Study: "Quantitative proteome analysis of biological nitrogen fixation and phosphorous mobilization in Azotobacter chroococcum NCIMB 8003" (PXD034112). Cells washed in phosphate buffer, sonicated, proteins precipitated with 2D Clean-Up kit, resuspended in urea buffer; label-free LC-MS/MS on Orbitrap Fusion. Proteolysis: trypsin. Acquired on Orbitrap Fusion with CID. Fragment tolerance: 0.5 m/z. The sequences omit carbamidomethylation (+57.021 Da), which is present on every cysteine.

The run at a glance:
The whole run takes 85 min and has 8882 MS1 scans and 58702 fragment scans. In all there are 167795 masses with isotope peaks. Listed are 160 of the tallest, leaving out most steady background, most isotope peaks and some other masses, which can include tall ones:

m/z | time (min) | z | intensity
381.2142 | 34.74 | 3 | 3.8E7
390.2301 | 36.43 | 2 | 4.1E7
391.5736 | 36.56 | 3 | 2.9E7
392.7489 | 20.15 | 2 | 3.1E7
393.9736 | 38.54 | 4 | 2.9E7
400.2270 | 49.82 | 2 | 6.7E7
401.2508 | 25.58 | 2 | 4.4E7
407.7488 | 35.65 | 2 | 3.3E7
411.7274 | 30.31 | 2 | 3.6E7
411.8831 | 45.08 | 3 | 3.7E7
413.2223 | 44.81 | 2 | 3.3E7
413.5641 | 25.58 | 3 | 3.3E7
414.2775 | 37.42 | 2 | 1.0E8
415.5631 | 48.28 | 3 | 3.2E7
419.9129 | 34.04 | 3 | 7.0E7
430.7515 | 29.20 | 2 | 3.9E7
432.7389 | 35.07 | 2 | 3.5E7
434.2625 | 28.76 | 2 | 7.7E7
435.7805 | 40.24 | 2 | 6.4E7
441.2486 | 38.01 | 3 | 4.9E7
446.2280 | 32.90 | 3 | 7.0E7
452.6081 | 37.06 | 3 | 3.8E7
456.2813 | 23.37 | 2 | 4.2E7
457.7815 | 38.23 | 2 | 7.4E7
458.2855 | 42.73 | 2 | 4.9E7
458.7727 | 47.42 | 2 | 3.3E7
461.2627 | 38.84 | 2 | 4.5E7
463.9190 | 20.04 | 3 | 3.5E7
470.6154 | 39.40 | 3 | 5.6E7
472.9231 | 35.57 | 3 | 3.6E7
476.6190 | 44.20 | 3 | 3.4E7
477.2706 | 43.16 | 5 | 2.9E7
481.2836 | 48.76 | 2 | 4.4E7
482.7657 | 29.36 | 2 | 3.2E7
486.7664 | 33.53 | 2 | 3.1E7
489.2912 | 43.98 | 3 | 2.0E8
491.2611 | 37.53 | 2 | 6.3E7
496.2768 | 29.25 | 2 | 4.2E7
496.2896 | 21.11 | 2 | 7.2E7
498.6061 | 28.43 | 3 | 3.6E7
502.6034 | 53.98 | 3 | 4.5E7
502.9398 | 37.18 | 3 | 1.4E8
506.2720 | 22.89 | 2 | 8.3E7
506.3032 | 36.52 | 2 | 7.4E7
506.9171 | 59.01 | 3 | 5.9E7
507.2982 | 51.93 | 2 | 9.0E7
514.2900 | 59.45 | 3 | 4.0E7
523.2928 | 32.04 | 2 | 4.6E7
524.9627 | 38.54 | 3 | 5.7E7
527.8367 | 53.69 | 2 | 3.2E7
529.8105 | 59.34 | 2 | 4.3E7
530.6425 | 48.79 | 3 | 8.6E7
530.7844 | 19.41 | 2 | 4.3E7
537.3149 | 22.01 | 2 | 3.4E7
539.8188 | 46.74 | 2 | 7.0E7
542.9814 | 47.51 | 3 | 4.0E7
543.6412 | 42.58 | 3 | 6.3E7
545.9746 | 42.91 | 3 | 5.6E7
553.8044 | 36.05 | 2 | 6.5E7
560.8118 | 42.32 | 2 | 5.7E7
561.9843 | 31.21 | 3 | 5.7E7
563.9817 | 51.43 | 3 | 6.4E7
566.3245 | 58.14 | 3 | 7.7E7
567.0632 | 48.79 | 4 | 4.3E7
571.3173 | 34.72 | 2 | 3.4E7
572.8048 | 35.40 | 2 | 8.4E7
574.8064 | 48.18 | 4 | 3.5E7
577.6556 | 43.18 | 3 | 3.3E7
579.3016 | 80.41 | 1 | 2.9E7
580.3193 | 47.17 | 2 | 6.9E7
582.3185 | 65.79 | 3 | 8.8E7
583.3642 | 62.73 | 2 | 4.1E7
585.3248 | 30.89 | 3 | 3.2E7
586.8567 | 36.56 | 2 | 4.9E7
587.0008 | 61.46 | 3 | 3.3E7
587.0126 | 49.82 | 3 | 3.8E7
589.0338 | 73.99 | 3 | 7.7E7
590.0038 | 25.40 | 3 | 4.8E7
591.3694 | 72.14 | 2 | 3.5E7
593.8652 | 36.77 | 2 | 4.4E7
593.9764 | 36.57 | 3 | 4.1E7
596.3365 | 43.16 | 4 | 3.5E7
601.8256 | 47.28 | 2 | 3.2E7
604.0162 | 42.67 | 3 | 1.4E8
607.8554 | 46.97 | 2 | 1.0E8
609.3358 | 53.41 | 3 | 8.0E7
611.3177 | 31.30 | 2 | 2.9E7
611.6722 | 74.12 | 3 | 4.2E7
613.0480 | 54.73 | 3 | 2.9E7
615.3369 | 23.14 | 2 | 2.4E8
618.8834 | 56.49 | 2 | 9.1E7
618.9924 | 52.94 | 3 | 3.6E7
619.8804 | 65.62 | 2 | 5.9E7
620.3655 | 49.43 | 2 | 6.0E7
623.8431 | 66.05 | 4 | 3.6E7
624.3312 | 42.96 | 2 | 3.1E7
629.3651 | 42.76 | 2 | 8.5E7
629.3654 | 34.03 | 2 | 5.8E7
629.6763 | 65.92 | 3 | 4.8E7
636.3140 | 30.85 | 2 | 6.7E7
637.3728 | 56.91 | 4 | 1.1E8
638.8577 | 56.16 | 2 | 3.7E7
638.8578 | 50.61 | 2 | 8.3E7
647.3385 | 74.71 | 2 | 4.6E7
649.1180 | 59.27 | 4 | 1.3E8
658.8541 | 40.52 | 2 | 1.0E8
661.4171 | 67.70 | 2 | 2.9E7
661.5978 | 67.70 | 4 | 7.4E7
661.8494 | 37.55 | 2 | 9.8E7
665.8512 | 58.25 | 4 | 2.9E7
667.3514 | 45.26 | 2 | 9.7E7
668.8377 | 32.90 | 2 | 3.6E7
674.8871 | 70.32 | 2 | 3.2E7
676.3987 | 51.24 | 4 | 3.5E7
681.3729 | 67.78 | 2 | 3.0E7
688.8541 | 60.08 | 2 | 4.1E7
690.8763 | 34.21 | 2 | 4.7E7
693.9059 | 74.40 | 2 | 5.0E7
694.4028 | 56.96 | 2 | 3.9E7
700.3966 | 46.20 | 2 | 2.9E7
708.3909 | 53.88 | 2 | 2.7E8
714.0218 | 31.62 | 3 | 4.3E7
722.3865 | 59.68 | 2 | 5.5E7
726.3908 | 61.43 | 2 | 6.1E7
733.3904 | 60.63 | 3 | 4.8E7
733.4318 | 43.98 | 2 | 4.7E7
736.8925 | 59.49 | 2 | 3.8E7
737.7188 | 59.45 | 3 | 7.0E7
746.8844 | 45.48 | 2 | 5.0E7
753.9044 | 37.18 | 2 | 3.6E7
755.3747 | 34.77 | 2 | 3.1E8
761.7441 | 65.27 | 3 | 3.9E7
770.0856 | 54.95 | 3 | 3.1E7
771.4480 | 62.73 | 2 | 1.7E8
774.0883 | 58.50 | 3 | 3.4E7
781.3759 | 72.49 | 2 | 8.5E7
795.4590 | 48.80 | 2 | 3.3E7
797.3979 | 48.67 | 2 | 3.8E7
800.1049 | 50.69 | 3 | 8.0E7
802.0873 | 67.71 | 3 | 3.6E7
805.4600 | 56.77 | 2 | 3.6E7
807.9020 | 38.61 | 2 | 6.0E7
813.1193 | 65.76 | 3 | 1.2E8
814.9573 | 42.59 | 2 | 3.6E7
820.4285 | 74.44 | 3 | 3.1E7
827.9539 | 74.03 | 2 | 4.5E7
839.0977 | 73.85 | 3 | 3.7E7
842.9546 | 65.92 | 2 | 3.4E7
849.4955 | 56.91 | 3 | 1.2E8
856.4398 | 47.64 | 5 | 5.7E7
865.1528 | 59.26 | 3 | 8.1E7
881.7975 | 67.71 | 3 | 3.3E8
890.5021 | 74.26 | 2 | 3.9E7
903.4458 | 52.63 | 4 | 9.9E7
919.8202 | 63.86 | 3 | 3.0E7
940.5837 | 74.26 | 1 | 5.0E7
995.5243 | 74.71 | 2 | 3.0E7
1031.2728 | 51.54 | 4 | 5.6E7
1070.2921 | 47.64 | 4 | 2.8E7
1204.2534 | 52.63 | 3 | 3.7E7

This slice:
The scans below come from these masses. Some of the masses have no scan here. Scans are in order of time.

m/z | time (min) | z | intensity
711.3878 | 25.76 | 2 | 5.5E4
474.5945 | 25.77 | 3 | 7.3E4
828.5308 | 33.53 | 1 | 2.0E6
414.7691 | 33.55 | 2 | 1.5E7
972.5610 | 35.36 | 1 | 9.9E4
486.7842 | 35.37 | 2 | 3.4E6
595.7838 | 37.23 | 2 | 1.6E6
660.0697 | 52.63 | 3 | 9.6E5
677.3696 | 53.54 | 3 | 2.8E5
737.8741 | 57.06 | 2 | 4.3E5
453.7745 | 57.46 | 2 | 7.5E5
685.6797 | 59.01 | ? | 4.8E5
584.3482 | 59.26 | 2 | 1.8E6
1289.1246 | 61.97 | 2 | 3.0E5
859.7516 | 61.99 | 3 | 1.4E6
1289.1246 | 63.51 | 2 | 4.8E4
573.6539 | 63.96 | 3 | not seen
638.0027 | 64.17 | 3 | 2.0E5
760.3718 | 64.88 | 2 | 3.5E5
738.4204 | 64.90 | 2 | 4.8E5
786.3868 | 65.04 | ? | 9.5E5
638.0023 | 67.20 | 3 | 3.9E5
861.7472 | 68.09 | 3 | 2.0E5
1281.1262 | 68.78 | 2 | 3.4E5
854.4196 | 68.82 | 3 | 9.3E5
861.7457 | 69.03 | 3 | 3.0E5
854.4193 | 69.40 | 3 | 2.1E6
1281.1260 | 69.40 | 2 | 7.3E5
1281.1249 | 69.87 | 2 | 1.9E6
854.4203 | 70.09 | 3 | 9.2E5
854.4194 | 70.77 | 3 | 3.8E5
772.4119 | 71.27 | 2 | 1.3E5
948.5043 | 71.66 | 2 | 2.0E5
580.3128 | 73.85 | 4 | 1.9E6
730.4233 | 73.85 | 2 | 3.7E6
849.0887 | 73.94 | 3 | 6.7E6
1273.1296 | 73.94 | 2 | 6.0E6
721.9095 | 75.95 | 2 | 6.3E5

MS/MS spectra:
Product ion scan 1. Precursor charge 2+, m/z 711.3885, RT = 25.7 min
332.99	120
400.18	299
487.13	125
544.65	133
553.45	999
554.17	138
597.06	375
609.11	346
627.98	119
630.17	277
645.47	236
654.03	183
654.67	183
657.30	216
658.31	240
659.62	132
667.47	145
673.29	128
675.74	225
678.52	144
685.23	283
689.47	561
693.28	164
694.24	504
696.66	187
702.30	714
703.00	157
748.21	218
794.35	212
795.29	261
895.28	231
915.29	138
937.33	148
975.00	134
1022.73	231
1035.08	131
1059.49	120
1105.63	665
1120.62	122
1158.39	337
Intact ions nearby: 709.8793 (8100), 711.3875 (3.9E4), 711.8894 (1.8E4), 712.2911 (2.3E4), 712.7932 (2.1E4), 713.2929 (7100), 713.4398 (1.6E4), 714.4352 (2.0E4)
What each peak is: 400.18 [y3], 657.30 [y6], 794.35 [y7], 895.28 [y8], 1105.63 [y10], 553.45 [y10²⁺], 748.21 [b7-NH3], 702.30 [precursor-H2O²⁺]
Peptide call: STQPLTHGTVPQR, 0.99

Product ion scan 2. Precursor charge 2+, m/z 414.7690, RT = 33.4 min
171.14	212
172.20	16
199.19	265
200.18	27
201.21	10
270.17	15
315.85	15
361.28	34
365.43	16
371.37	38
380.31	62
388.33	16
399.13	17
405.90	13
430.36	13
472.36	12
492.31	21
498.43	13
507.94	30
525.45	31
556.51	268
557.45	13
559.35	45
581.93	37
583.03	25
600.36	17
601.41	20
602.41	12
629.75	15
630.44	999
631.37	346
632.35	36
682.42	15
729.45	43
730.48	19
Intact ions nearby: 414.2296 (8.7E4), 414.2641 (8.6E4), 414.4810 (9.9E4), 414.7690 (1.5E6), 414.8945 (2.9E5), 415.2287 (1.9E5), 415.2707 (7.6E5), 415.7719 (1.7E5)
What each peak is: 559.35 [y5], 630.44 [y6], 729.45 [y7], 199.19 [b2], 682.42 [b7], 171.14 [a2], 631.37 [y6 isotope], 730.48 [y7 isotope]
Peptide call: VVAEAIVK, 0.99

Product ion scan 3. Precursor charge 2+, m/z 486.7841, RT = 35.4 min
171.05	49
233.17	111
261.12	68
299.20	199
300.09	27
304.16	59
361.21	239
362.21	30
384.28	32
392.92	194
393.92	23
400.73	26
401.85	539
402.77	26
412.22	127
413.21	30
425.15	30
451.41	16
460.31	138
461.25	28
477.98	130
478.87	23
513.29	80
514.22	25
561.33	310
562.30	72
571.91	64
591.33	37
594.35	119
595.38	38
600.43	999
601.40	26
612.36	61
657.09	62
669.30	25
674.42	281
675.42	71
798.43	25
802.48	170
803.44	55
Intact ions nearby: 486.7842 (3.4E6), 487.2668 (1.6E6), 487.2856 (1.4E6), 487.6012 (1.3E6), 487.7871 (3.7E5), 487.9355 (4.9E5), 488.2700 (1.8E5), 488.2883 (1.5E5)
What each peak is: 304.16 [y2], 361.21 [y3], 460.31 [y4], 561.33 [y5], 674.42 [y6], 802.48 [y7], 401.85 [y7²⁺], 171.05 [b2], 299.20 [b3], 412.22 [b4], 513.29 [b5], 612.36 [b6], 669.30 [b7], 798.43 [b8], 392.92 [y7-H2O²⁺], 594.35 [b6-H2O], 384.28 [a4], 477.98 [precursor-H2O²⁺], 362.21 [y3 isotope], 413.21 [b4 isotope], 461.25 [y4 isotope], 514.22 [b5 isotope], 562.30 [y5 isotope], 675.42 [y6 isotope], 803.44 [y7 isotope]
Peptide call: AVQITVGER, 0.99

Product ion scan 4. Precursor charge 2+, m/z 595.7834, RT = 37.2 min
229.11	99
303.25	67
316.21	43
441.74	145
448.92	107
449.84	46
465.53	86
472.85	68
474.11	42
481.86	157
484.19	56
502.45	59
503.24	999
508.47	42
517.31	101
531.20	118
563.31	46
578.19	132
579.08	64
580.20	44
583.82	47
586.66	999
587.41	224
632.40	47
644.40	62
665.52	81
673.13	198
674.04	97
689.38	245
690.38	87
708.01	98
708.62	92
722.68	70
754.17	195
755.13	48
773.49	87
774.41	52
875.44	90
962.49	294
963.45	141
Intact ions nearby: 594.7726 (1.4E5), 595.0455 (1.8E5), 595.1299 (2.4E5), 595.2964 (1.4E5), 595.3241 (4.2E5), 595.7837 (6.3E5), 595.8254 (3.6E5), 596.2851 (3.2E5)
What each peak is: 517.31 [y5], 632.40 [y6], 689.38 [y7], 875.44 [y8], 962.49 [y9], 481.86 [y9²⁺], 229.11 [b2], 316.21 [b3], 502.45 [b4], 472.85 [y9-H2O²⁺], 484.19 [b4-H2O], 586.66 [precursor-H2O²⁺], 690.38 [y7 isotope], 963.45 [y9 isotope]
Peptide call: VESWGDAEAAR, 0.99

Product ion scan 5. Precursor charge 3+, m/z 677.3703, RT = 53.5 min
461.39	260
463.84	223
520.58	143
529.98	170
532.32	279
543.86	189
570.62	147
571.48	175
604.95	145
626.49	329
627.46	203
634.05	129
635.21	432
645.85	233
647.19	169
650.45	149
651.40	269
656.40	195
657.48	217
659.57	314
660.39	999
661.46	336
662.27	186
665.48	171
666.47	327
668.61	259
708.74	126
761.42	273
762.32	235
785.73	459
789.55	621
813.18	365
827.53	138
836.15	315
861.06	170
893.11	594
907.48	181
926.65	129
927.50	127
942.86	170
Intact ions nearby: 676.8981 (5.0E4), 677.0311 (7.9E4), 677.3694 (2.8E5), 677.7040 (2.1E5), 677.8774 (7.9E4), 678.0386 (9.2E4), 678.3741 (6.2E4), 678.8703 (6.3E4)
What each peak is: 461.39 [y5], 532.32 [y6], 660.39 [y8], 761.42 [y9], 827.53 [b8], 926.65 [b9], 463.84 [b9²⁺], 520.58 [b10²⁺], 635.21 [b12²⁺], 785.73 [b16²⁺], 836.15 [b17²⁺], 942.86 [b20²⁺], 626.49 [b12-H2O²⁺], 661.46 [y8 isotope]
Peptide call: GRSAPLNMVITETGAATAAAK, 0.99

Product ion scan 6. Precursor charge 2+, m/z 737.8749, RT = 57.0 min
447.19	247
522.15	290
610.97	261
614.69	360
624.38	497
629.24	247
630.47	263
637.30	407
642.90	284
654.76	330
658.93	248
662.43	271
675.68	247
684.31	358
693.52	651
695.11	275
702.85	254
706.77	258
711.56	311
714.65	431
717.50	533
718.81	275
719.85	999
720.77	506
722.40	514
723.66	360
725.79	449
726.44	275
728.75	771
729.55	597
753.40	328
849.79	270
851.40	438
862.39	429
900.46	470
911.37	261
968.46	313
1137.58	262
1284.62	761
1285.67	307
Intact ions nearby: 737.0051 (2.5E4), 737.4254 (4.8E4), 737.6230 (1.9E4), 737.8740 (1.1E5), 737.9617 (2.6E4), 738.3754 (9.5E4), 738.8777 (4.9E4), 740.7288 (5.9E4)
What each peak is: 624.38 [y6], 753.40 [y7], 900.46 [y8], 447.19 [b4], 722.40 [b6], 851.40 [b7], 1137.58 [b10], 1284.62 [b11], 642.90 [b11²⁺], 693.52 [b12²⁺], 728.75 [precursor-H2O²⁺], 1285.67 [b11 isotope]
Peptide call: FVAEQFEGKTFTA, 0.99

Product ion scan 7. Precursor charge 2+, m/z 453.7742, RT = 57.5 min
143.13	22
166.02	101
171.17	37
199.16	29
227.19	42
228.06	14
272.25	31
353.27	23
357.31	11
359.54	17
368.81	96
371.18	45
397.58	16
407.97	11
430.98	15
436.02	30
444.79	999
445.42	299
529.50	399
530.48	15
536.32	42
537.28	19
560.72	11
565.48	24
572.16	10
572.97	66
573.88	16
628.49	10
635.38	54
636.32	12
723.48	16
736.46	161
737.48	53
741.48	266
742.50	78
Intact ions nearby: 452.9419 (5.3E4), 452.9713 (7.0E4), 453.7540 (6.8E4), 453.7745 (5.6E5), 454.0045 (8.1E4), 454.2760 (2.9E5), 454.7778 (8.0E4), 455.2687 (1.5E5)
What each peak is: 166.02 [y1], 536.32 [y4], 635.38 [y5], 736.46 [y6], 368.81 [y6²⁺], 171.17 [b2], 272.25 [b3], 371.18 [b4], 741.48 [b7], 353.27 [b4-H2O], 723.48 [b7-H2O], 143.13 [a2], 444.79 [precursor-H2O²⁺], 537.28 [y4 isotope], 636.32 [y5 isotope], 737.48 [y6 isotope], 742.50 [b7 isotope]
Peptide call: GLTVKEIF, 0.99

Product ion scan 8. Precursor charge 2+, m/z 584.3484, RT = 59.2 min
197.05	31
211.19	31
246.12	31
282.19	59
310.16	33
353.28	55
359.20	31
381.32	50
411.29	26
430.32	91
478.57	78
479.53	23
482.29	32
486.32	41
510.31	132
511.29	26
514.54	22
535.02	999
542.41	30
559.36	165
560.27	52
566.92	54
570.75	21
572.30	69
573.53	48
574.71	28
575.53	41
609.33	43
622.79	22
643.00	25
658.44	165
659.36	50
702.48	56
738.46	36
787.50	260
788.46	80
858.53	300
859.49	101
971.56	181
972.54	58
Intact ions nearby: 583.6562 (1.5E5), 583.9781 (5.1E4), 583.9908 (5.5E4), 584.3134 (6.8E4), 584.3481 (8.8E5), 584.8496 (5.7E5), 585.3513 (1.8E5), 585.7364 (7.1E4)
What each peak is: 246.12 [y2], 359.20 [y3], 430.32 [y4], 559.36 [y5], 658.44 [y6], 787.50 [y7], 858.53 [y8], 971.56 [y9], 486.32 [y9²⁺], 535.02 [y10²⁺], 197.05 [b2], 310.16 [b3], 381.32 [b4], 510.31 [b5], 609.33 [b6], 738.46 [b7], 542.41 [y5-NH3], 282.19 [a3], 353.28 [a4], 575.53 [precursor-H2O²⁺], 511.29 [b5 isotope], 560.27 [y5 isotope], 659.36 [y6 isotope], 788.46 [y7 isotope], 859.49 [y8 isotope], 972.54 [y9 isotope]
Peptide call: VPLAEVEALAR, 0.99

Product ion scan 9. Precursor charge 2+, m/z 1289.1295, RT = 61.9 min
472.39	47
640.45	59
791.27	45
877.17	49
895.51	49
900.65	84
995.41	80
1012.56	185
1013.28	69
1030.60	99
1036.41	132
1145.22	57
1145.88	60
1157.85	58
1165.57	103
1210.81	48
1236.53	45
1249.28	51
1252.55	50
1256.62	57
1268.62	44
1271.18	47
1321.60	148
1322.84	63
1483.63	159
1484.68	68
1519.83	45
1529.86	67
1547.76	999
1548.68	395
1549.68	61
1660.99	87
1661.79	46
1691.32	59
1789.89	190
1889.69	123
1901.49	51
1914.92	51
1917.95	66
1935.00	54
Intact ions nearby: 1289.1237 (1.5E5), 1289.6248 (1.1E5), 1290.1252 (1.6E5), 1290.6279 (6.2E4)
What each peak is: 1036.41 [y9], 1165.57 [y10], 1321.60 [y12], 1547.76 [y14], 1660.99 [y15], 1789.89 [y16], 895.51 [y16²⁺], 1030.60 [b10], 1256.62 [b12], 1935.00 [b18], 472.39 [y4-NH3], 1529.86 [y14-H2O], 1012.56 [b10-H2O], 1917.95 [b18-NH3], 1548.68 [y14 isotope]
Peptide call: TTDVTGNVELPEGVEM(+15.99)VM(+15.99)PGDNIK, 0.90

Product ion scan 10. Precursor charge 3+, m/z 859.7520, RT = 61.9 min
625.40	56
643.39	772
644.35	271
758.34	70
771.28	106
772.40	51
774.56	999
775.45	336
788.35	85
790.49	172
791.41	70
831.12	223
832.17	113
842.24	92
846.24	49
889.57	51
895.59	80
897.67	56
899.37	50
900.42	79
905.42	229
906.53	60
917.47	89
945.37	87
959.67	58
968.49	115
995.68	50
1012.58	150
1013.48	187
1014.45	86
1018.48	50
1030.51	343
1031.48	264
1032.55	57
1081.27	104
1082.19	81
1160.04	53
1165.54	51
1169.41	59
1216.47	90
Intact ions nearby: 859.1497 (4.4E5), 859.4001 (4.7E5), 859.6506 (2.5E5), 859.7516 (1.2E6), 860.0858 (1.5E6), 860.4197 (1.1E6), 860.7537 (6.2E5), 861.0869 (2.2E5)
What each peak is: 643.39 [y6], 790.49 [y7], 889.57 [y8], 1165.54 [y10], 774.56 [y14²⁺], 831.12 [y15²⁺], 895.59 [y16²⁺], 945.37 [y17²⁺], 1081.27 [y20²⁺], 788.35 [b8], 917.47 [b9], 1216.47 [b23²⁺], 625.40 [y6-H2O], 1018.48 [y9-H2O], 899.37 [b9-H2O], 900.42 [b9-NH3], 1012.58 [b10-H2O], 1013.48 [b10-NH3], 771.28 [b15²⁺ or b8-NH3], 1030.51 [b10 or y19²⁺], 644.35 [y6 isotope], 791.41 [y7 isotope], 1014.45 [b10-NH3 isotope]
Peptide call: TTDVTGNVELPEGVEM(+15.99)VM(+15.99)PGDNIK, 0.90

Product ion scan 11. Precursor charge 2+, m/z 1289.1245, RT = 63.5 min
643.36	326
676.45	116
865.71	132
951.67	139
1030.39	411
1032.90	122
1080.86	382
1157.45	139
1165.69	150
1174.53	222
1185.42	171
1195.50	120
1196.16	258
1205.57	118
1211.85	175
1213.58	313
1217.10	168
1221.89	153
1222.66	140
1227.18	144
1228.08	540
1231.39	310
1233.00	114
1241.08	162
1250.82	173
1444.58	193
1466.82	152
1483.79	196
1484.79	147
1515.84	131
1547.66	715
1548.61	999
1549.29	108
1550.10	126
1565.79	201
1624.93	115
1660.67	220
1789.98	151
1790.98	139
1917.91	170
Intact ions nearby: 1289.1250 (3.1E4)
Same neutral mass as scan 10, at another charge, but 2 min later. Recurring here: scan 10's y6, y10 and y20²⁺.
What each peak is: 643.36 [y6], 1165.69 [y10], 1547.66 [y14], 1660.67 [y15], 1789.98 [y16], 1080.86 [y20²⁺], 1917.91 [b18-NH3], 1030.39 [b10 or y19²⁺], 1790.98 [y16 isotope]
Peptide call: TTDVTGNVELPEGVEM(+15.99)VM(+15.99)PGDNIK, 0.90

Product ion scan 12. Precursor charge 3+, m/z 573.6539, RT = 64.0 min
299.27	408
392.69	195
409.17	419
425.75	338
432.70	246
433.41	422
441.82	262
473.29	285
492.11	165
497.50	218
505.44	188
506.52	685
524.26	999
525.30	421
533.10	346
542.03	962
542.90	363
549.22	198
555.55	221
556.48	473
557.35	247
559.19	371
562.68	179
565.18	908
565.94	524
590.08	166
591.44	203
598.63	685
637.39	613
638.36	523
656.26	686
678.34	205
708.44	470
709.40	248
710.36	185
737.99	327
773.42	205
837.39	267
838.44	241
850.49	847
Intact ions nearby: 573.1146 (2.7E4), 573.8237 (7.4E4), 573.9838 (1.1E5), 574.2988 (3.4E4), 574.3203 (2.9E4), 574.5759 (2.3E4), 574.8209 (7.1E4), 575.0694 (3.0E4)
What each peak is: 409.17 [y3], 524.26 [y4], 637.39 [y5], 708.44 [y6], 837.39 [y7], 505.44 [y9²⁺], 299.27 [b7²⁺], 441.82 [b10²⁺], 506.52 [b11²⁺], 542.03 [b12²⁺], 598.63 [b13²⁺], 656.26 [b14²⁺], 497.50 [b11-H2O²⁺], 525.30 [y4 isotope], 709.40 [y6 isotope]
Peptide call: GRGIAAALTAEALDYAR, 0.90

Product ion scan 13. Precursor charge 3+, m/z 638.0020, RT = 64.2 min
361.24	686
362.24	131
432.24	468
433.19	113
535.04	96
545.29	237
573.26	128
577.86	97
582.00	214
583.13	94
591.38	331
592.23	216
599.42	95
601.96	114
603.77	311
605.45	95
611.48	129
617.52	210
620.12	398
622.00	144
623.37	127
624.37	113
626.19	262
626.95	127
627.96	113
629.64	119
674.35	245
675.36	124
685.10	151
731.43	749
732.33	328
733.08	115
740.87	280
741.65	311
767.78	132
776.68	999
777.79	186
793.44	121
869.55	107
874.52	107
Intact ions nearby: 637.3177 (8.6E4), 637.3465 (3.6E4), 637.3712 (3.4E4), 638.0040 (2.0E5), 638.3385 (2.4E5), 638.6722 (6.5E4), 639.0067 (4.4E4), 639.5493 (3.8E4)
What each peak is: 361.24 [y3], 432.24 [y4], 545.29 [y5], 674.35 [y6], 731.43 [y7], 535.04 [b10²⁺], 591.38 [b11²⁺], 620.12 [b12²⁺], 740.87 [b14²⁺], 776.68 [b15²⁺], 869.55 [b17²⁺], 362.24 [y3 isotope], 433.19 [y4 isotope], 675.36 [y6 isotope], 732.33 [y7 isotope]
Peptide call: KMLFGM(+15.99)GSLSLGELAGER, 0.45 / KM(+15.99)LFGMGSLSLGELAGER, 0.45

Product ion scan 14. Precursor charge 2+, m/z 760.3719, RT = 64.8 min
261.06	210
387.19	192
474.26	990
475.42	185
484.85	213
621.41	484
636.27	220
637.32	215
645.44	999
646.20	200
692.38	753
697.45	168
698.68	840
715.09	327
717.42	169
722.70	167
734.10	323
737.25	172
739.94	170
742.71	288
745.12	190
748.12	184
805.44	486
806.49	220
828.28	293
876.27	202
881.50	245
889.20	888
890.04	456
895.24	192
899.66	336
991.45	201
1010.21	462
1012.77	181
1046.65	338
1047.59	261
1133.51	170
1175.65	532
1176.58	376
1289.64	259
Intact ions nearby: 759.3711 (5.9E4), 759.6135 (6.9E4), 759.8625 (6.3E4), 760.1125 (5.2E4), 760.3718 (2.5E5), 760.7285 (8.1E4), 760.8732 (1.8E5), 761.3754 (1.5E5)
What each peak is: 387.19 [y3], 474.26 [y4], 621.41 [y5], 692.38 [y6], 805.44 [y7], 991.45 [y8], 1175.65 [y10], 1289.64 [y11], 645.44 [y11²⁺], 828.28 [b7], 899.66 [b8], 1046.65 [b9], 1133.51 [b10], 697.45 [b6-H2O], 881.50 [b8-H2O], 475.42 [y4 isotope], 806.49 [y7 isotope], 1047.59 [b9 isotope], 1176.58 [y10 isotope]
Peptide call: TENPSWLAFSPDR, 0.99

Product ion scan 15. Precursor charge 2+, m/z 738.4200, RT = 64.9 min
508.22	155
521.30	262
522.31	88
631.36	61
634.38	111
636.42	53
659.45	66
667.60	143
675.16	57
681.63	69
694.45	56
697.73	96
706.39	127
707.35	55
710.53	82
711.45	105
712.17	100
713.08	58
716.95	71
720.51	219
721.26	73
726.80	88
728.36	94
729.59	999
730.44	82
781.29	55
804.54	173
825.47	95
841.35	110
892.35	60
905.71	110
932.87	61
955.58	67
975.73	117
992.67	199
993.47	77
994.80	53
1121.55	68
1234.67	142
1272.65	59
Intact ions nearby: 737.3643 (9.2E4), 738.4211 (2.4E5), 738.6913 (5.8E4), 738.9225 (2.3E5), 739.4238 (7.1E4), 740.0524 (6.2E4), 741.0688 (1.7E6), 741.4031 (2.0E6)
What each peak is: 521.30 [y5], 634.38 [y6], 804.54 [y8], 905.71 [y9], 992.67 [y10], 1121.55 [y11], 1234.67 [y12], 955.58 [b9], 1272.65 [b12], 711.45 [b7-H2O], 825.47 [b8-NH3], 994.80 [b10-H2O], 729.59 [precursor-H2O²⁺], 522.31 [y5 isotope]
Peptide call: QILESTGLLGM(+15.99)IGK, 0.99

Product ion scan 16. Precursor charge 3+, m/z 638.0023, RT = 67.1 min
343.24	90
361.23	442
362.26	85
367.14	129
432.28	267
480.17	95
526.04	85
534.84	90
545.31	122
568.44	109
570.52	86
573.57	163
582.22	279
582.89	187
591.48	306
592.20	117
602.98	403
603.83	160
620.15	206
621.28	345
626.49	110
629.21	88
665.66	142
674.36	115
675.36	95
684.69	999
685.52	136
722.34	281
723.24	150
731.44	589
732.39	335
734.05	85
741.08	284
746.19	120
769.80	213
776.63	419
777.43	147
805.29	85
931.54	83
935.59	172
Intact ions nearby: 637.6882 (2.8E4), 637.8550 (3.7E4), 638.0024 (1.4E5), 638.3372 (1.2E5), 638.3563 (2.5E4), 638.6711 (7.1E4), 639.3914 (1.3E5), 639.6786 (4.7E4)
What each peak is: 361.23 [y3], 432.28 [y4], 545.31 [y5], 674.36 [y6], 731.44 [y7], 931.54 [y9], 534.84 [b10²⁺], 591.48 [b11²⁺], 620.15 [b12²⁺], 684.69 [b13²⁺], 741.08 [b14²⁺], 776.63 [b15²⁺], 805.29 [b16²⁺], 343.24 [y3-H2O], 526.04 [b10-H2O²⁺], 362.26 [y3 isotope], 732.39 [y7 isotope]
Peptide call: KMLFGM(+15.99)GSLSLGELAGER, 0.50 / KM(+15.99)LFGMGSLSLGELAGER, 0.45

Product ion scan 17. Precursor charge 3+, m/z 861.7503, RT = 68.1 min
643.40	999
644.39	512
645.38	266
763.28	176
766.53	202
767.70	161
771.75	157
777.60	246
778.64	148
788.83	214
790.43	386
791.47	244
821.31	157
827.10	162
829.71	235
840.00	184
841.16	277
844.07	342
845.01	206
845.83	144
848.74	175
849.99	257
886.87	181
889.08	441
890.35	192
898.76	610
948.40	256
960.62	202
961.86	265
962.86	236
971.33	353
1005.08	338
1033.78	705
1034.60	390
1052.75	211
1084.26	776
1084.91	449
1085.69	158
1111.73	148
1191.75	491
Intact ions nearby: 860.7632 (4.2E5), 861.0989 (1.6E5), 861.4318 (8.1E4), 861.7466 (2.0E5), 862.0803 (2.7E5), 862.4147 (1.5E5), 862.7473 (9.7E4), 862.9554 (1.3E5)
What each peak is: 643.40 [y6], 790.43 [y7], 766.53 [y14²⁺], 898.76 [y16²⁺], 948.40 [y17²⁺], 1005.08 [y18²⁺], 1033.78 [y19²⁺], 1084.26 [y20²⁺], 971.33 [b18²⁺], 644.39 [y6 isotope], 791.47 [y7 isotope]
Peptide call: TTDVTGNVELPEGVEMVM(+15.99)PGDNIK with a sodium ion in place of a proton (+21.982 Da); the site is not settled, 0.40

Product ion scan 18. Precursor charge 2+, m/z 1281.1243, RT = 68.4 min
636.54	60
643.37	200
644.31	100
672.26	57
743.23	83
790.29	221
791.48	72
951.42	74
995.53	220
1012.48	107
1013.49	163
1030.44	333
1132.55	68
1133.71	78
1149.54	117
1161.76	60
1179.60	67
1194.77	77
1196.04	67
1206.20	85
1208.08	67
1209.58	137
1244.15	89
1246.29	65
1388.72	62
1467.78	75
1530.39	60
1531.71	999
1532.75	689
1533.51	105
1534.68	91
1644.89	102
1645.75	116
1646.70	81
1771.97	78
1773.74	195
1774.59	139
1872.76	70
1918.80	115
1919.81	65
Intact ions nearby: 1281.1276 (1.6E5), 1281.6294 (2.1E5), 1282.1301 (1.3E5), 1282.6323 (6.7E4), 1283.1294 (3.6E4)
Relative to scan 10, the neutral mass is about 16.00 Da lighter. Recurring here: scan 10's y6 and y7. Moved by the same mass: scan 10's y10 to 1149.54.
What each peak is: 643.37 [y6], 790.29 [y7], 1149.54 [y10], 1531.71 [y14], 1644.89 [y15], 1773.74 [y16], 1872.76 [y17], 1030.44 [b10], 1771.97 [b17], 1918.80 [b18], 1132.55 [y10-NH3], 672.26 [b7-NH3], 1012.48 [b10-H2O], 1013.49 [b10-NH3], 644.31 [y6 isotope], 791.48 [y7 isotope], 1532.75 [y14 isotope], 1645.75 [y15 isotope], 1774.59 [y16 isotope], 1919.81 [b18 isotope]
Peptide call: TTDVTGNVELPEGVEMVM(+15.99)PGDNIK, 0.90

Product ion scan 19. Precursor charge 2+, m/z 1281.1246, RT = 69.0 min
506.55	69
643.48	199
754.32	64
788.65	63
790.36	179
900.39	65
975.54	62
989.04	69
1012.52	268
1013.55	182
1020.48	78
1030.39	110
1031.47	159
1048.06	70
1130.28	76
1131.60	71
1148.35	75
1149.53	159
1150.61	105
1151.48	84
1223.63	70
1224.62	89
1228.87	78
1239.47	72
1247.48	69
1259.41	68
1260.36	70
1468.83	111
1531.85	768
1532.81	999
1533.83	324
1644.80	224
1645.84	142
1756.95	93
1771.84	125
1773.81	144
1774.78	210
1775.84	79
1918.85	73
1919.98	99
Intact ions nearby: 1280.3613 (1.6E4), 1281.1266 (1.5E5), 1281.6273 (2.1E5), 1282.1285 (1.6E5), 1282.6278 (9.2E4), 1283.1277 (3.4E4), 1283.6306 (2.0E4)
Same precursor as scan 18. The peaks in common include that scan's b17, b18, y6, y7, y10, y14, y15 and y16.
What each peak is: 643.48 [y6], 790.36 [y7], 1020.48 [y9], 1149.53 [y10], 1531.85 [y14], 1644.80 [y15], 1773.81 [y16], 1030.39 [b10], 1771.84 [b17], 1918.85 [b18], 1131.60 [y10-H2O], 900.39 [b9-NH3], 1012.52 [b10-H2O], 1239.47 [b12-NH3], 1150.61 [y10 isotope], 1645.84 [y15 isotope], 1919.98 [b18 isotope]
Peptide call: TTDVTGNVELPEGVEMVM(+15.99)PGDNIK, 0.90

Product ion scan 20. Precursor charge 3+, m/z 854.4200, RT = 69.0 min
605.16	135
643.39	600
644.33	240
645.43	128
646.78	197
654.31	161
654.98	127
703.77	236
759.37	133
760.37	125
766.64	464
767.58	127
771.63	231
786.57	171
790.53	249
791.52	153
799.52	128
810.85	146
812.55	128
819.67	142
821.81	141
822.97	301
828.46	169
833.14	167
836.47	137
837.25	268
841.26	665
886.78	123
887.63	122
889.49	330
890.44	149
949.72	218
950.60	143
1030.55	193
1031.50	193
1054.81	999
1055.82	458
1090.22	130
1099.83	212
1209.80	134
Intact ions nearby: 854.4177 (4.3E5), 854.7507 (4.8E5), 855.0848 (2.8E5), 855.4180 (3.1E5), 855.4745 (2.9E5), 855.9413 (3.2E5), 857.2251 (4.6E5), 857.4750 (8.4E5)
The same neutral mass as scan 19, in a different charge state and at about the same time. Shared peaks include that scan's b10, y6 and y7.
What each peak is: 643.39 [y6], 790.53 [y7], 889.49 [y8], 766.64 [y14²⁺], 822.97 [y15²⁺], 1030.55 [b10], 771.63 [b15²⁺], 837.25 [b16²⁺], 886.78 [b17²⁺], 644.33 [y6 isotope], 791.52 [y7 isotope], 890.44 [y8 isotope]
Peptide call: TTDVTGNVELPEGVEMVM(+15.99)PGDNIK, 0.90

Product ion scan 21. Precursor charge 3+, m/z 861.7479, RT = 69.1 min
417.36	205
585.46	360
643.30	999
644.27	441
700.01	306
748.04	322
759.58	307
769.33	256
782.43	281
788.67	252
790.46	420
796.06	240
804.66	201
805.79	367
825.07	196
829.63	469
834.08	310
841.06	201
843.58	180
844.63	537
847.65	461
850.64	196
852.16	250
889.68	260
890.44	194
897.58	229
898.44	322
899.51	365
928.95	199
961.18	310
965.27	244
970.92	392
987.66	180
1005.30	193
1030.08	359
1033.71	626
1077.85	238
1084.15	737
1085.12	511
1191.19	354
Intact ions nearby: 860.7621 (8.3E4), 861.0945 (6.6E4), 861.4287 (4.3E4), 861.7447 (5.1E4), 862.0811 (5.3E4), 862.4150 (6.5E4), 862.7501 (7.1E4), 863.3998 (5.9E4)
What each peak is: 643.30 [y6], 790.46 [y7], 834.08 [y15²⁺], 898.44 [y16²⁺], 1005.30 [y18²⁺], 1033.71 [y19²⁺], 1084.15 [y20²⁺], 1191.19 [y22²⁺], 417.36 [b4], 788.67 [b8], 782.43 [b15²⁺], 897.58 [b17²⁺], 970.92 [b18²⁺], 825.07 [y15-H2O²⁺], 899.51 [b9-H2O], 889.68 [y8 or y16-H2O²⁺], 644.27 [y6 isotope]
Peptide call: TTDVTGNVELPEGVEMVM(+15.99)PGDNIK, carrying a sodium ion in place of a proton (+21.982 Da) at an undetermined site, 0.40

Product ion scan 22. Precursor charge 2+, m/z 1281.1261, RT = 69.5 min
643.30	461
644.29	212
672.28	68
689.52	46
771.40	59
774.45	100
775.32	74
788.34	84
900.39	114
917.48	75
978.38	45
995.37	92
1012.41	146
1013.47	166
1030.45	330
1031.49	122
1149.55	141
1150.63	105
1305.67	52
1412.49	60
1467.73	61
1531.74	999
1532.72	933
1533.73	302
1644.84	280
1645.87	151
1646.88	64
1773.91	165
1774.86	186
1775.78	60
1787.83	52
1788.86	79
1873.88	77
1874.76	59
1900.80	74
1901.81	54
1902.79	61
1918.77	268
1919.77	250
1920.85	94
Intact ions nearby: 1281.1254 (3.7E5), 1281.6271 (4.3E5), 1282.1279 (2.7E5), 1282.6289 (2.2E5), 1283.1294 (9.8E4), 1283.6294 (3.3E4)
The same precursor as scan 19. A modification may sit on another residue here, which would move the fragments between the two sites. Shared peaks include scan 19's b10, b18, y6, y10, y14, y15 and y16.
What each peak is: 643.30 [y6], 774.45 [y7], 1149.55 [y10], 1305.67 [y12], 1531.74 [y14], 1644.84 [y15], 1773.91 [y16], 689.52 [b7], 788.34 [b8], 917.48 [b9], 1030.45 [b10], 1787.83 [b17], 1918.77 [b18], 672.28 [b7-NH3], 771.40 [b8-NH3], 900.39 [b9-NH3], 1012.41 [b10-H2O], 1013.47 [b10-NH3], 1900.80 [b18-H2O], 644.29 [y6 isotope], 1031.49 [b10 isotope], 1150.63 [y10 isotope], 1532.72 [y14 isotope], 1645.87 [y15 isotope], 1774.86 [y16 isotope], 1919.77 [b18 isotope]
Peptide call: TTDVTGNVELPEGVEM(+15.99)VMPGDNIK, 0.90

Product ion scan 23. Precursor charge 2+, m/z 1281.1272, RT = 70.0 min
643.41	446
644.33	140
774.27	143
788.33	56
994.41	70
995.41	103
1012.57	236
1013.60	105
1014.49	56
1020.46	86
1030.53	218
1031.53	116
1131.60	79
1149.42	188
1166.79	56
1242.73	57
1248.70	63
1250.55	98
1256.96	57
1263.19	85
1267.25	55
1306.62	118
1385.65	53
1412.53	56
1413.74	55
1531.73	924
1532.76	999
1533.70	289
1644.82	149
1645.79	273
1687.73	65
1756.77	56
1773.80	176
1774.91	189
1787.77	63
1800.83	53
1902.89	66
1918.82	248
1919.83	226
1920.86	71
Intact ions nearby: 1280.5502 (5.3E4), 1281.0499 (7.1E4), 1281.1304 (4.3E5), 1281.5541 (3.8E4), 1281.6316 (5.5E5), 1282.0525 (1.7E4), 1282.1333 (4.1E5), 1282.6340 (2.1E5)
The same precursor as scan 22. Recurring here: scan 22's b17, b18, y6, y7, y10, y14, y15 and y16.
What each peak is: 643.41 [y6], 774.27 [y7], 1020.46 [y9], 1149.42 [y10], 1248.70 [y11], 1531.73 [y14], 1644.82 [y15], 1773.80 [y16], 994.41 [y18²⁺], 788.33 [b8], 1030.53 [b10], 1412.53 [b14], 1787.77 [b17], 1918.82 [b18], 1131.60 [y10-H2O], 1756.77 [y16-NH3], 1012.57 [b10-H2O], 644.33 [y6 isotope], 1013.60 [b10-H2O isotope], 1031.53 [b10 isotope], 1532.76 [y14 isotope], 1774.91 [y16 isotope], 1919.83 [b18 isotope]
Peptide call: TTDVTGNVELPEGVEM(+15.99)VMPGDNIK, 0.90

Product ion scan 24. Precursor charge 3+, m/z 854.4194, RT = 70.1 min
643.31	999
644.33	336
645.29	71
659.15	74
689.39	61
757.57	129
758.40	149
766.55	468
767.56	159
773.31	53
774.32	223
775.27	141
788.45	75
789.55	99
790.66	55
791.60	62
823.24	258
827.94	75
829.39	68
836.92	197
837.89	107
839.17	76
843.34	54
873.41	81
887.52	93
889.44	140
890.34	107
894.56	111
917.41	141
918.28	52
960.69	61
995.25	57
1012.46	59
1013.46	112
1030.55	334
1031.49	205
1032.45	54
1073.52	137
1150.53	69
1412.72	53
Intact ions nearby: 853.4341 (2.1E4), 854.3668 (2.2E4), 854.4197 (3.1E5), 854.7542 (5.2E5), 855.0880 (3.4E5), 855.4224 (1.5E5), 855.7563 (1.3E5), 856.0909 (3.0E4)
Same neutral mass as scan 22, in a different charge state. Recurring here: scan 22's b7, b8, b9, b10, y6 and y7.
What each peak is: 643.31 [y6], 774.32 [y7], 873.41 [y8], 766.55 [y14²⁺], 823.24 [y15²⁺], 887.52 [y16²⁺], 689.39 [b7], 788.45 [b8], 917.41 [b9], 1030.55 [b10], 1412.72 [b14], 894.56 [b17²⁺], 757.57 [y14-H2O²⁺], 1012.46 [b10-H2O], 889.44 [a9], 1013.46 [b10-NH3 or y19-H2O²⁺], 644.33 [y6 isotope], 775.27 [y7 isotope], 918.28 [b9 isotope], 1031.49 [b10 isotope]
Peptide call: TTDVTGNVELPEGVEM(+15.99)VMPGDNIK, 0.60 / TTDVTGNVELPEGVEMVM(+15.99)PGDNIK, 0.30

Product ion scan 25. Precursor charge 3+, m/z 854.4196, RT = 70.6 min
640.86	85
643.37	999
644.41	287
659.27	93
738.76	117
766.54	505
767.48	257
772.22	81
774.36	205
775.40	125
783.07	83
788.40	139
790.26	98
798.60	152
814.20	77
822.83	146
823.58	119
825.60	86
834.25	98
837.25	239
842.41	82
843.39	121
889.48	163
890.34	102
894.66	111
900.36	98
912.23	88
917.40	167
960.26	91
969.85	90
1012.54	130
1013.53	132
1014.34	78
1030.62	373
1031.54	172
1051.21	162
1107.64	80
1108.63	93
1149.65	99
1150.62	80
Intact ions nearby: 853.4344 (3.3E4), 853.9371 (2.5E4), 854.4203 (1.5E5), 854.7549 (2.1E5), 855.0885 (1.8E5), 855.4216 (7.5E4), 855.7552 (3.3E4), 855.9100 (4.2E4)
Same neutral mass as scan 22, at another charge. A modification may sit on another residue here, which would move the fragments between the two sites. Recurring here: that scan's b8, b9, b10, y6 and y10.
What each peak is: 643.37 [y6], 790.26 [y7], 889.48 [y8], 1149.65 [y10], 766.54 [y14²⁺], 822.83 [y15²⁺], 788.40 [b8], 917.40 [b9], 1030.62 [b10], 960.26 [b18²⁺], 1012.54 [b10-H2O], 1013.53 [b10-NH3 or y19-H2O²⁺], 644.41 [y6 isotope], 890.34 [y8 isotope], 1031.54 [b10 isotope], 1150.62 [y10 isotope]
Peptide call: TTDVTGNVELPEGVEMVM(+15.99)PGDNIK, 0.65 / TTDVTGNVELPEGVEM(+15.99)VMPGDNIK, 0.25

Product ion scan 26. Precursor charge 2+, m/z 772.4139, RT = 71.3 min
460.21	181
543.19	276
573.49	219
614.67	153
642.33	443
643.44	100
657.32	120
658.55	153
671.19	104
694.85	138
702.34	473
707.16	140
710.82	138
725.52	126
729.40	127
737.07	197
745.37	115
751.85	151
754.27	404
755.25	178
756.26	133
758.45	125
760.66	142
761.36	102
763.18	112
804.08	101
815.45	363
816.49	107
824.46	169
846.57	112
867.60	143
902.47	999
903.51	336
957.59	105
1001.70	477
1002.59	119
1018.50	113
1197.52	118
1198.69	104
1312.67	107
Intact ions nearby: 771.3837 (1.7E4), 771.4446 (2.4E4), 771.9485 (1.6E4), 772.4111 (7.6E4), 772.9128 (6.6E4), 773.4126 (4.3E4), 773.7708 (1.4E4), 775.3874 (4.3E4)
What each peak is: 460.21 [y4], 702.34 [y6], 815.45 [y7], 902.47 [y8], 1001.70 [y9], 737.07 [y14²⁺], 543.19 [b6], 642.33 [b7], 729.40 [b8], 1312.67 [b13], 824.46 [b9-H2O], 643.44 [b7 isotope], 816.49 [y7 isotope], 903.51 [y8 isotope], 1002.59 [y9 isotope]
Peptide call: AADADVVSLELLDGR, 0.99

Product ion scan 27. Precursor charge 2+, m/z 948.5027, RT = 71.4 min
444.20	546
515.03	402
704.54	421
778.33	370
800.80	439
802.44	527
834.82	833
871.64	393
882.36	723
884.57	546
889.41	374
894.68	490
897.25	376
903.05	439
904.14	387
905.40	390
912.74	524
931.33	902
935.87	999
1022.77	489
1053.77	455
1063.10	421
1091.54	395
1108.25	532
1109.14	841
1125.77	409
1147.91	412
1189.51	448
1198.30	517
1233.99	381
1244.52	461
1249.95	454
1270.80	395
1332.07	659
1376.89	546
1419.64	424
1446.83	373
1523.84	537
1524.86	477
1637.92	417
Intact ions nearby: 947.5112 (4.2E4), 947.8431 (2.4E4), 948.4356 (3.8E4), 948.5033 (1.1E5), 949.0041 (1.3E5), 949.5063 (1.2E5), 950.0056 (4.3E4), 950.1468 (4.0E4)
What each peak is: 931.33 [y9], 1376.89 [y14], 1523.84 [y15], 884.57 [y17²⁺], 1446.83 [b14-H2O], 1524.86 [y15 isotope]
Peptide call: KMLFGMGSLSLGELAGER, 0.60

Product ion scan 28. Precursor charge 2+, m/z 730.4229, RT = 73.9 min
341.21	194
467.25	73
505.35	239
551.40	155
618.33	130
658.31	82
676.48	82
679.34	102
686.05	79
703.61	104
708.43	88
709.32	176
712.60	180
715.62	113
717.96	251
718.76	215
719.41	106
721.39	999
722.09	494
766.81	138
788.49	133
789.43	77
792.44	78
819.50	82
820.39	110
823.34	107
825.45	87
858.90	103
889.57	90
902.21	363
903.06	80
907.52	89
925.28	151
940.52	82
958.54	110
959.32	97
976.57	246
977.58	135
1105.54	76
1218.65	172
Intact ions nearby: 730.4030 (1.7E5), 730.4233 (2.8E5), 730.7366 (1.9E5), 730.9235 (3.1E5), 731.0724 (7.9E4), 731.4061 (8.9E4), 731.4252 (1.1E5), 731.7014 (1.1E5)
Compared with scan 15, the neutral mass is about 15.99 Da lighter. Shifted by that mass: that scan's y5 to 505.35, y6 to 618.33, y8 to 788.49, y9 to 889.57, y10 to 976.57.
What each peak is: 505.35 [y5], 618.33 [y6], 788.49 [y8], 889.57 [y9], 976.57 [y10], 1105.54 [y11], 1218.65 [y12], 958.54 [y10-H2O], 467.25 [b4-NH3], 825.45 [b8-NH3], 721.39 [precursor-H2O²⁺], 789.43 [y8 isotope], 977.58 [y10 isotope]
Peptide call: QILESTGLLGMIGK, 0.99

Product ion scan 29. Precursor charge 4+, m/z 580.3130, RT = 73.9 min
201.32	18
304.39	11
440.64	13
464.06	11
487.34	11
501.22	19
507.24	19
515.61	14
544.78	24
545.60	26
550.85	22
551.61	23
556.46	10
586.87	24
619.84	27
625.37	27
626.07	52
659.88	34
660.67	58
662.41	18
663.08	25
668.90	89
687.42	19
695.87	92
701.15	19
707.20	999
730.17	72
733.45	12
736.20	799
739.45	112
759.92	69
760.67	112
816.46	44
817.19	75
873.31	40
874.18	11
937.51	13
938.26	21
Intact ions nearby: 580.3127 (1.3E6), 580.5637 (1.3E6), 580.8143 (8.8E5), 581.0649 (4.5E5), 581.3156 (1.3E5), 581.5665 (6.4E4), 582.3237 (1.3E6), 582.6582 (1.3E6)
What each peak is: 550.85 [y9²⁺], 659.88 [y11²⁺], 695.87 [y12²⁺], 759.92 [y13²⁺], 816.46 [y14²⁺], 544.78 [y14³⁺], 873.31 [y15²⁺], 736.20 [y19³⁺]
Peptide call: LSDEELIEAFAALQKRAEER, 0.99

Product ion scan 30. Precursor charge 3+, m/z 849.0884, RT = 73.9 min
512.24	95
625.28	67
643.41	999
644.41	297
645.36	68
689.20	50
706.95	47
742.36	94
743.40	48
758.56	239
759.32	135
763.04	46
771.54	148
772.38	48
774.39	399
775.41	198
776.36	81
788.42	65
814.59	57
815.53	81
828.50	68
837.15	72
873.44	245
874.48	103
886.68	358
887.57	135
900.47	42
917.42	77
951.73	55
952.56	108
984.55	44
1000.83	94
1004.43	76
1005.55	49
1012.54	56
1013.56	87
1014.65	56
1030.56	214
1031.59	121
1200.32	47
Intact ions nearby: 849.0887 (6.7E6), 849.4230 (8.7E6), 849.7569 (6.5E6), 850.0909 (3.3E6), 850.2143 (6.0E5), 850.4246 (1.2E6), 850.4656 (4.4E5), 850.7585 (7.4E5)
Compared with scan 18, the neutral mass is about 15.99 Da lighter. Recurring here: that scan's b10 and y6. Shifted by that mass: that scan's y7 to 774.39.
What each peak is: 643.41 [y6], 774.39 [y7], 873.44 [y8], 1004.43 [y9], 758.56 [y14²⁺], 689.20 [b7], 788.42 [b8], 917.42 [b9], 1030.56 [b10], 706.95 [b14²⁺], 771.54 [b15²⁺], 886.68 [b17²⁺], 1000.83 [b19²⁺], 625.28 [y6-H2O], 900.47 [b9-NH3], 1012.54 [b10-H2O], 1013.56 [b10-NH3], 644.41 [y6 isotope], 775.41 [y7 isotope], 874.48 [y8 isotope], 1031.59 [b10 isotope]
Peptide call: TTDVTGNVELPEGVEMVMPGDNIK, 0.90

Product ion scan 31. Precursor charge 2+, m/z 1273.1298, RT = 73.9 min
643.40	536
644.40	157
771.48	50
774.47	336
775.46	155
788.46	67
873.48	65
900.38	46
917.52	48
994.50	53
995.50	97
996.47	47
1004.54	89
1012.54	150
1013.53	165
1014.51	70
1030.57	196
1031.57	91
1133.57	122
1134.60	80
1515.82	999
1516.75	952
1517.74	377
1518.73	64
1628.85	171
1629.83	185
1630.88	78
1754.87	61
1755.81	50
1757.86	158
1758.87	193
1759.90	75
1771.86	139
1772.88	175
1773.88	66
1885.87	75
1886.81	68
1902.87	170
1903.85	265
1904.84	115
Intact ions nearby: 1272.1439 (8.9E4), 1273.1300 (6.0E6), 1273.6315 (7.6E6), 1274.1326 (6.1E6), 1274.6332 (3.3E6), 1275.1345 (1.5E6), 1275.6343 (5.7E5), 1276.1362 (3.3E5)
The same neutral mass as scan 30, at another charge and at about the same time. Recurring here: scan 30's b8, b9, b10, y6, y7, y8 and y9.
What each peak is: 643.40 [y6], 774.47 [y7], 873.48 [y8], 1004.54 [y9], 1133.57 [y10], 1515.82 [y14], 1628.85 [y15], 1757.86 [y16], 788.46 [b8], 917.52 [b9], 1030.57 [b10], 1771.86 [b17], 1902.87 [b18], 771.48 [b8-NH3], 900.38 [b9-NH3], 1012.54 [b10-H2O], 1013.53 [b10-NH3], 1754.87 [b17-NH3], 1885.87 [b18-NH3], 644.40 [y6 isotope], 775.46 [y7 isotope], 1031.57 [b10 isotope], 1134.60 [y10 isotope], 1516.75 [y14 isotope], 1629.83 [y15 isotope], 1755.81 [b17-NH3 isotope], 1758.87 [y16 isotope], 1772.88 [b17 isotope], 1886.81 [b18-NH3 isotope]
Peptide call: TTDVTGNVELPEGVEMVMPGDNIK, 0.90

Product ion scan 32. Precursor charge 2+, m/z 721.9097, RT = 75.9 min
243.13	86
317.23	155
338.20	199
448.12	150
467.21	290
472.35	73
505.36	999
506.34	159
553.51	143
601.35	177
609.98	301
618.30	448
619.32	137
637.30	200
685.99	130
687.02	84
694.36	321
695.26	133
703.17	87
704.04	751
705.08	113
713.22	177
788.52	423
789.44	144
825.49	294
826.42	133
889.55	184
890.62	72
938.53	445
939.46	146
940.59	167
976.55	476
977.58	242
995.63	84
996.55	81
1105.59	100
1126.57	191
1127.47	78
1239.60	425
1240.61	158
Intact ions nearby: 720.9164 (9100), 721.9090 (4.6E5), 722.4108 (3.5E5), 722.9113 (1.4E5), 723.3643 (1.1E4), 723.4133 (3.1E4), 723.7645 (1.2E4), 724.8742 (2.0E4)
Relative to scan 28, this peptide measures about 17.03 Da lighter. Shared peaks include scan 28's y5, y6, y8, y9, y10 and y11.
What each peak is: 317.23 [y3], 448.12 [y4], 505.36 [y5], 618.30 [y6], 788.52 [y8], 889.55 [y9], 976.55 [y10], 1105.59 [y11], 553.51 [y11²⁺], 609.98 [y12²⁺], 338.20 [b3], 467.21 [b4], 825.49 [b8], 938.53 [b9], 995.63 [b10], 1126.57 [b11], 1239.60 [b12], 601.35 [y6-NH3], 637.30 [b6-H2O], 694.36 [b7-H2O], 713.22 [precursor-H2O²⁺], 506.34 [y5 isotope], 619.32 [y6 isotope], 695.26 [b7-H2O isotope], 789.44 [y8 isotope], 826.42 [b8 isotope], 890.62 [y9 isotope], 939.46 [b9 isotope], 977.58 [y10 isotope], 1127.47 [b11 isotope], 1240.61 [b12 isotope]
Peptide call: (-17.03)-QILESTGLLGMIGK, 0.99

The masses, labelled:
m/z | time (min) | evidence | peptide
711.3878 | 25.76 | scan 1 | STQPLTHGTVPQR
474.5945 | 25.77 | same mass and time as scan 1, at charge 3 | STQPLTHGTVPQR
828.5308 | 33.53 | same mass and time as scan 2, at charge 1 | VVAEAIVK
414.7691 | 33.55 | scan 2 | VVAEAIVK
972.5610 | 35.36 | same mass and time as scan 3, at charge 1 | AVQITVGER
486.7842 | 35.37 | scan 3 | AVQITVGER
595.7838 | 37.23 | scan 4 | VESWGDAEAAR
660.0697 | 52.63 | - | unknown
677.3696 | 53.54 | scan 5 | GRSAPLNMVITETGAATAAAK
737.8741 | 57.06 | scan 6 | FVAEQFEGKTFTA
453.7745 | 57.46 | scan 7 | GLTVKEIF
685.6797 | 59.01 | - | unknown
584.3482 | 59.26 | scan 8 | VPLAEVEALAR
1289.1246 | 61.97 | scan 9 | TTDVTGNVELPEGVEM(+15.99)VM(+15.99)PGDNIK
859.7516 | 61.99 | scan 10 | TTDVTGNVELPEGVEM(+15.99)VM(+15.99)PGDNIK
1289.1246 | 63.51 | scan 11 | TTDVTGNVELPEGVEM(+15.99)VM(+15.99)PGDNIK
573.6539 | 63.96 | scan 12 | GRGIAAALTAEALDYAR
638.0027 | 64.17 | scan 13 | KMLFGM(+15.99)GSLSLGELAGER (site uncertain)
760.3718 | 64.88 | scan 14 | TENPSWLAFSPDR
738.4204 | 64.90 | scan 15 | QILESTGLLGM(+15.99)IGK
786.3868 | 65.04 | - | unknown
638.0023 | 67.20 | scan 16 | KMLFGM(+15.99)GSLSLGELAGER (site uncertain)
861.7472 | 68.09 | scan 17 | TTDVTGNVELPEGVEMVM(+15.99)PGDNIK and a sodium ion in place of a proton (+21.982 Da), position not fixed by the fragments (only a guess)
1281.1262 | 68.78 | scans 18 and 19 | TTDVTGNVELPEGVEMVM(+15.99)PGDNIK
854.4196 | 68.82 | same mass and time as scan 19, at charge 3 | TTDVTGNVELPEGVEMVM(+15.99)PGDNIK
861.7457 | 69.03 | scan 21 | TTDVTGNVELPEGVEMVM(+15.99)PGDNIK and a sodium ion in place of a proton (+21.982 Da), position not fixed by the fragments (only a guess)
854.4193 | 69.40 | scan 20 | TTDVTGNVELPEGVEMVM(+15.99)PGDNIK
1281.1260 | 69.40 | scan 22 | TTDVTGNVELPEGVEM(+15.99)VMPGDNIK
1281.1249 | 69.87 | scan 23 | TTDVTGNVELPEGVEM(+15.99)VMPGDNIK
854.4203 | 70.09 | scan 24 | TTDVTGNVELPEGVEM(+15.99)VMPGDNIK (site uncertain)
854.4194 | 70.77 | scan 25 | TTDVTGNVELPEGVEMVM(+15.99)PGDNIK (site uncertain)
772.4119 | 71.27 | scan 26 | AADADVVSLELLDGR
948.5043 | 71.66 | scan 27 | KMLFGMGSLSLGELAGER (uncertain)
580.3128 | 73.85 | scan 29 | LSDEELIEAFAALQKRAEER
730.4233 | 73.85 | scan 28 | QILESTGLLGMIGK
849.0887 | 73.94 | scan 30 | TTDVTGNVELPEGVEMVMPGDNIK
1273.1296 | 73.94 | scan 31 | TTDVTGNVELPEGVEMVMPGDNIK
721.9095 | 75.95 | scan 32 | (-17.03)-QILESTGLLGMIGK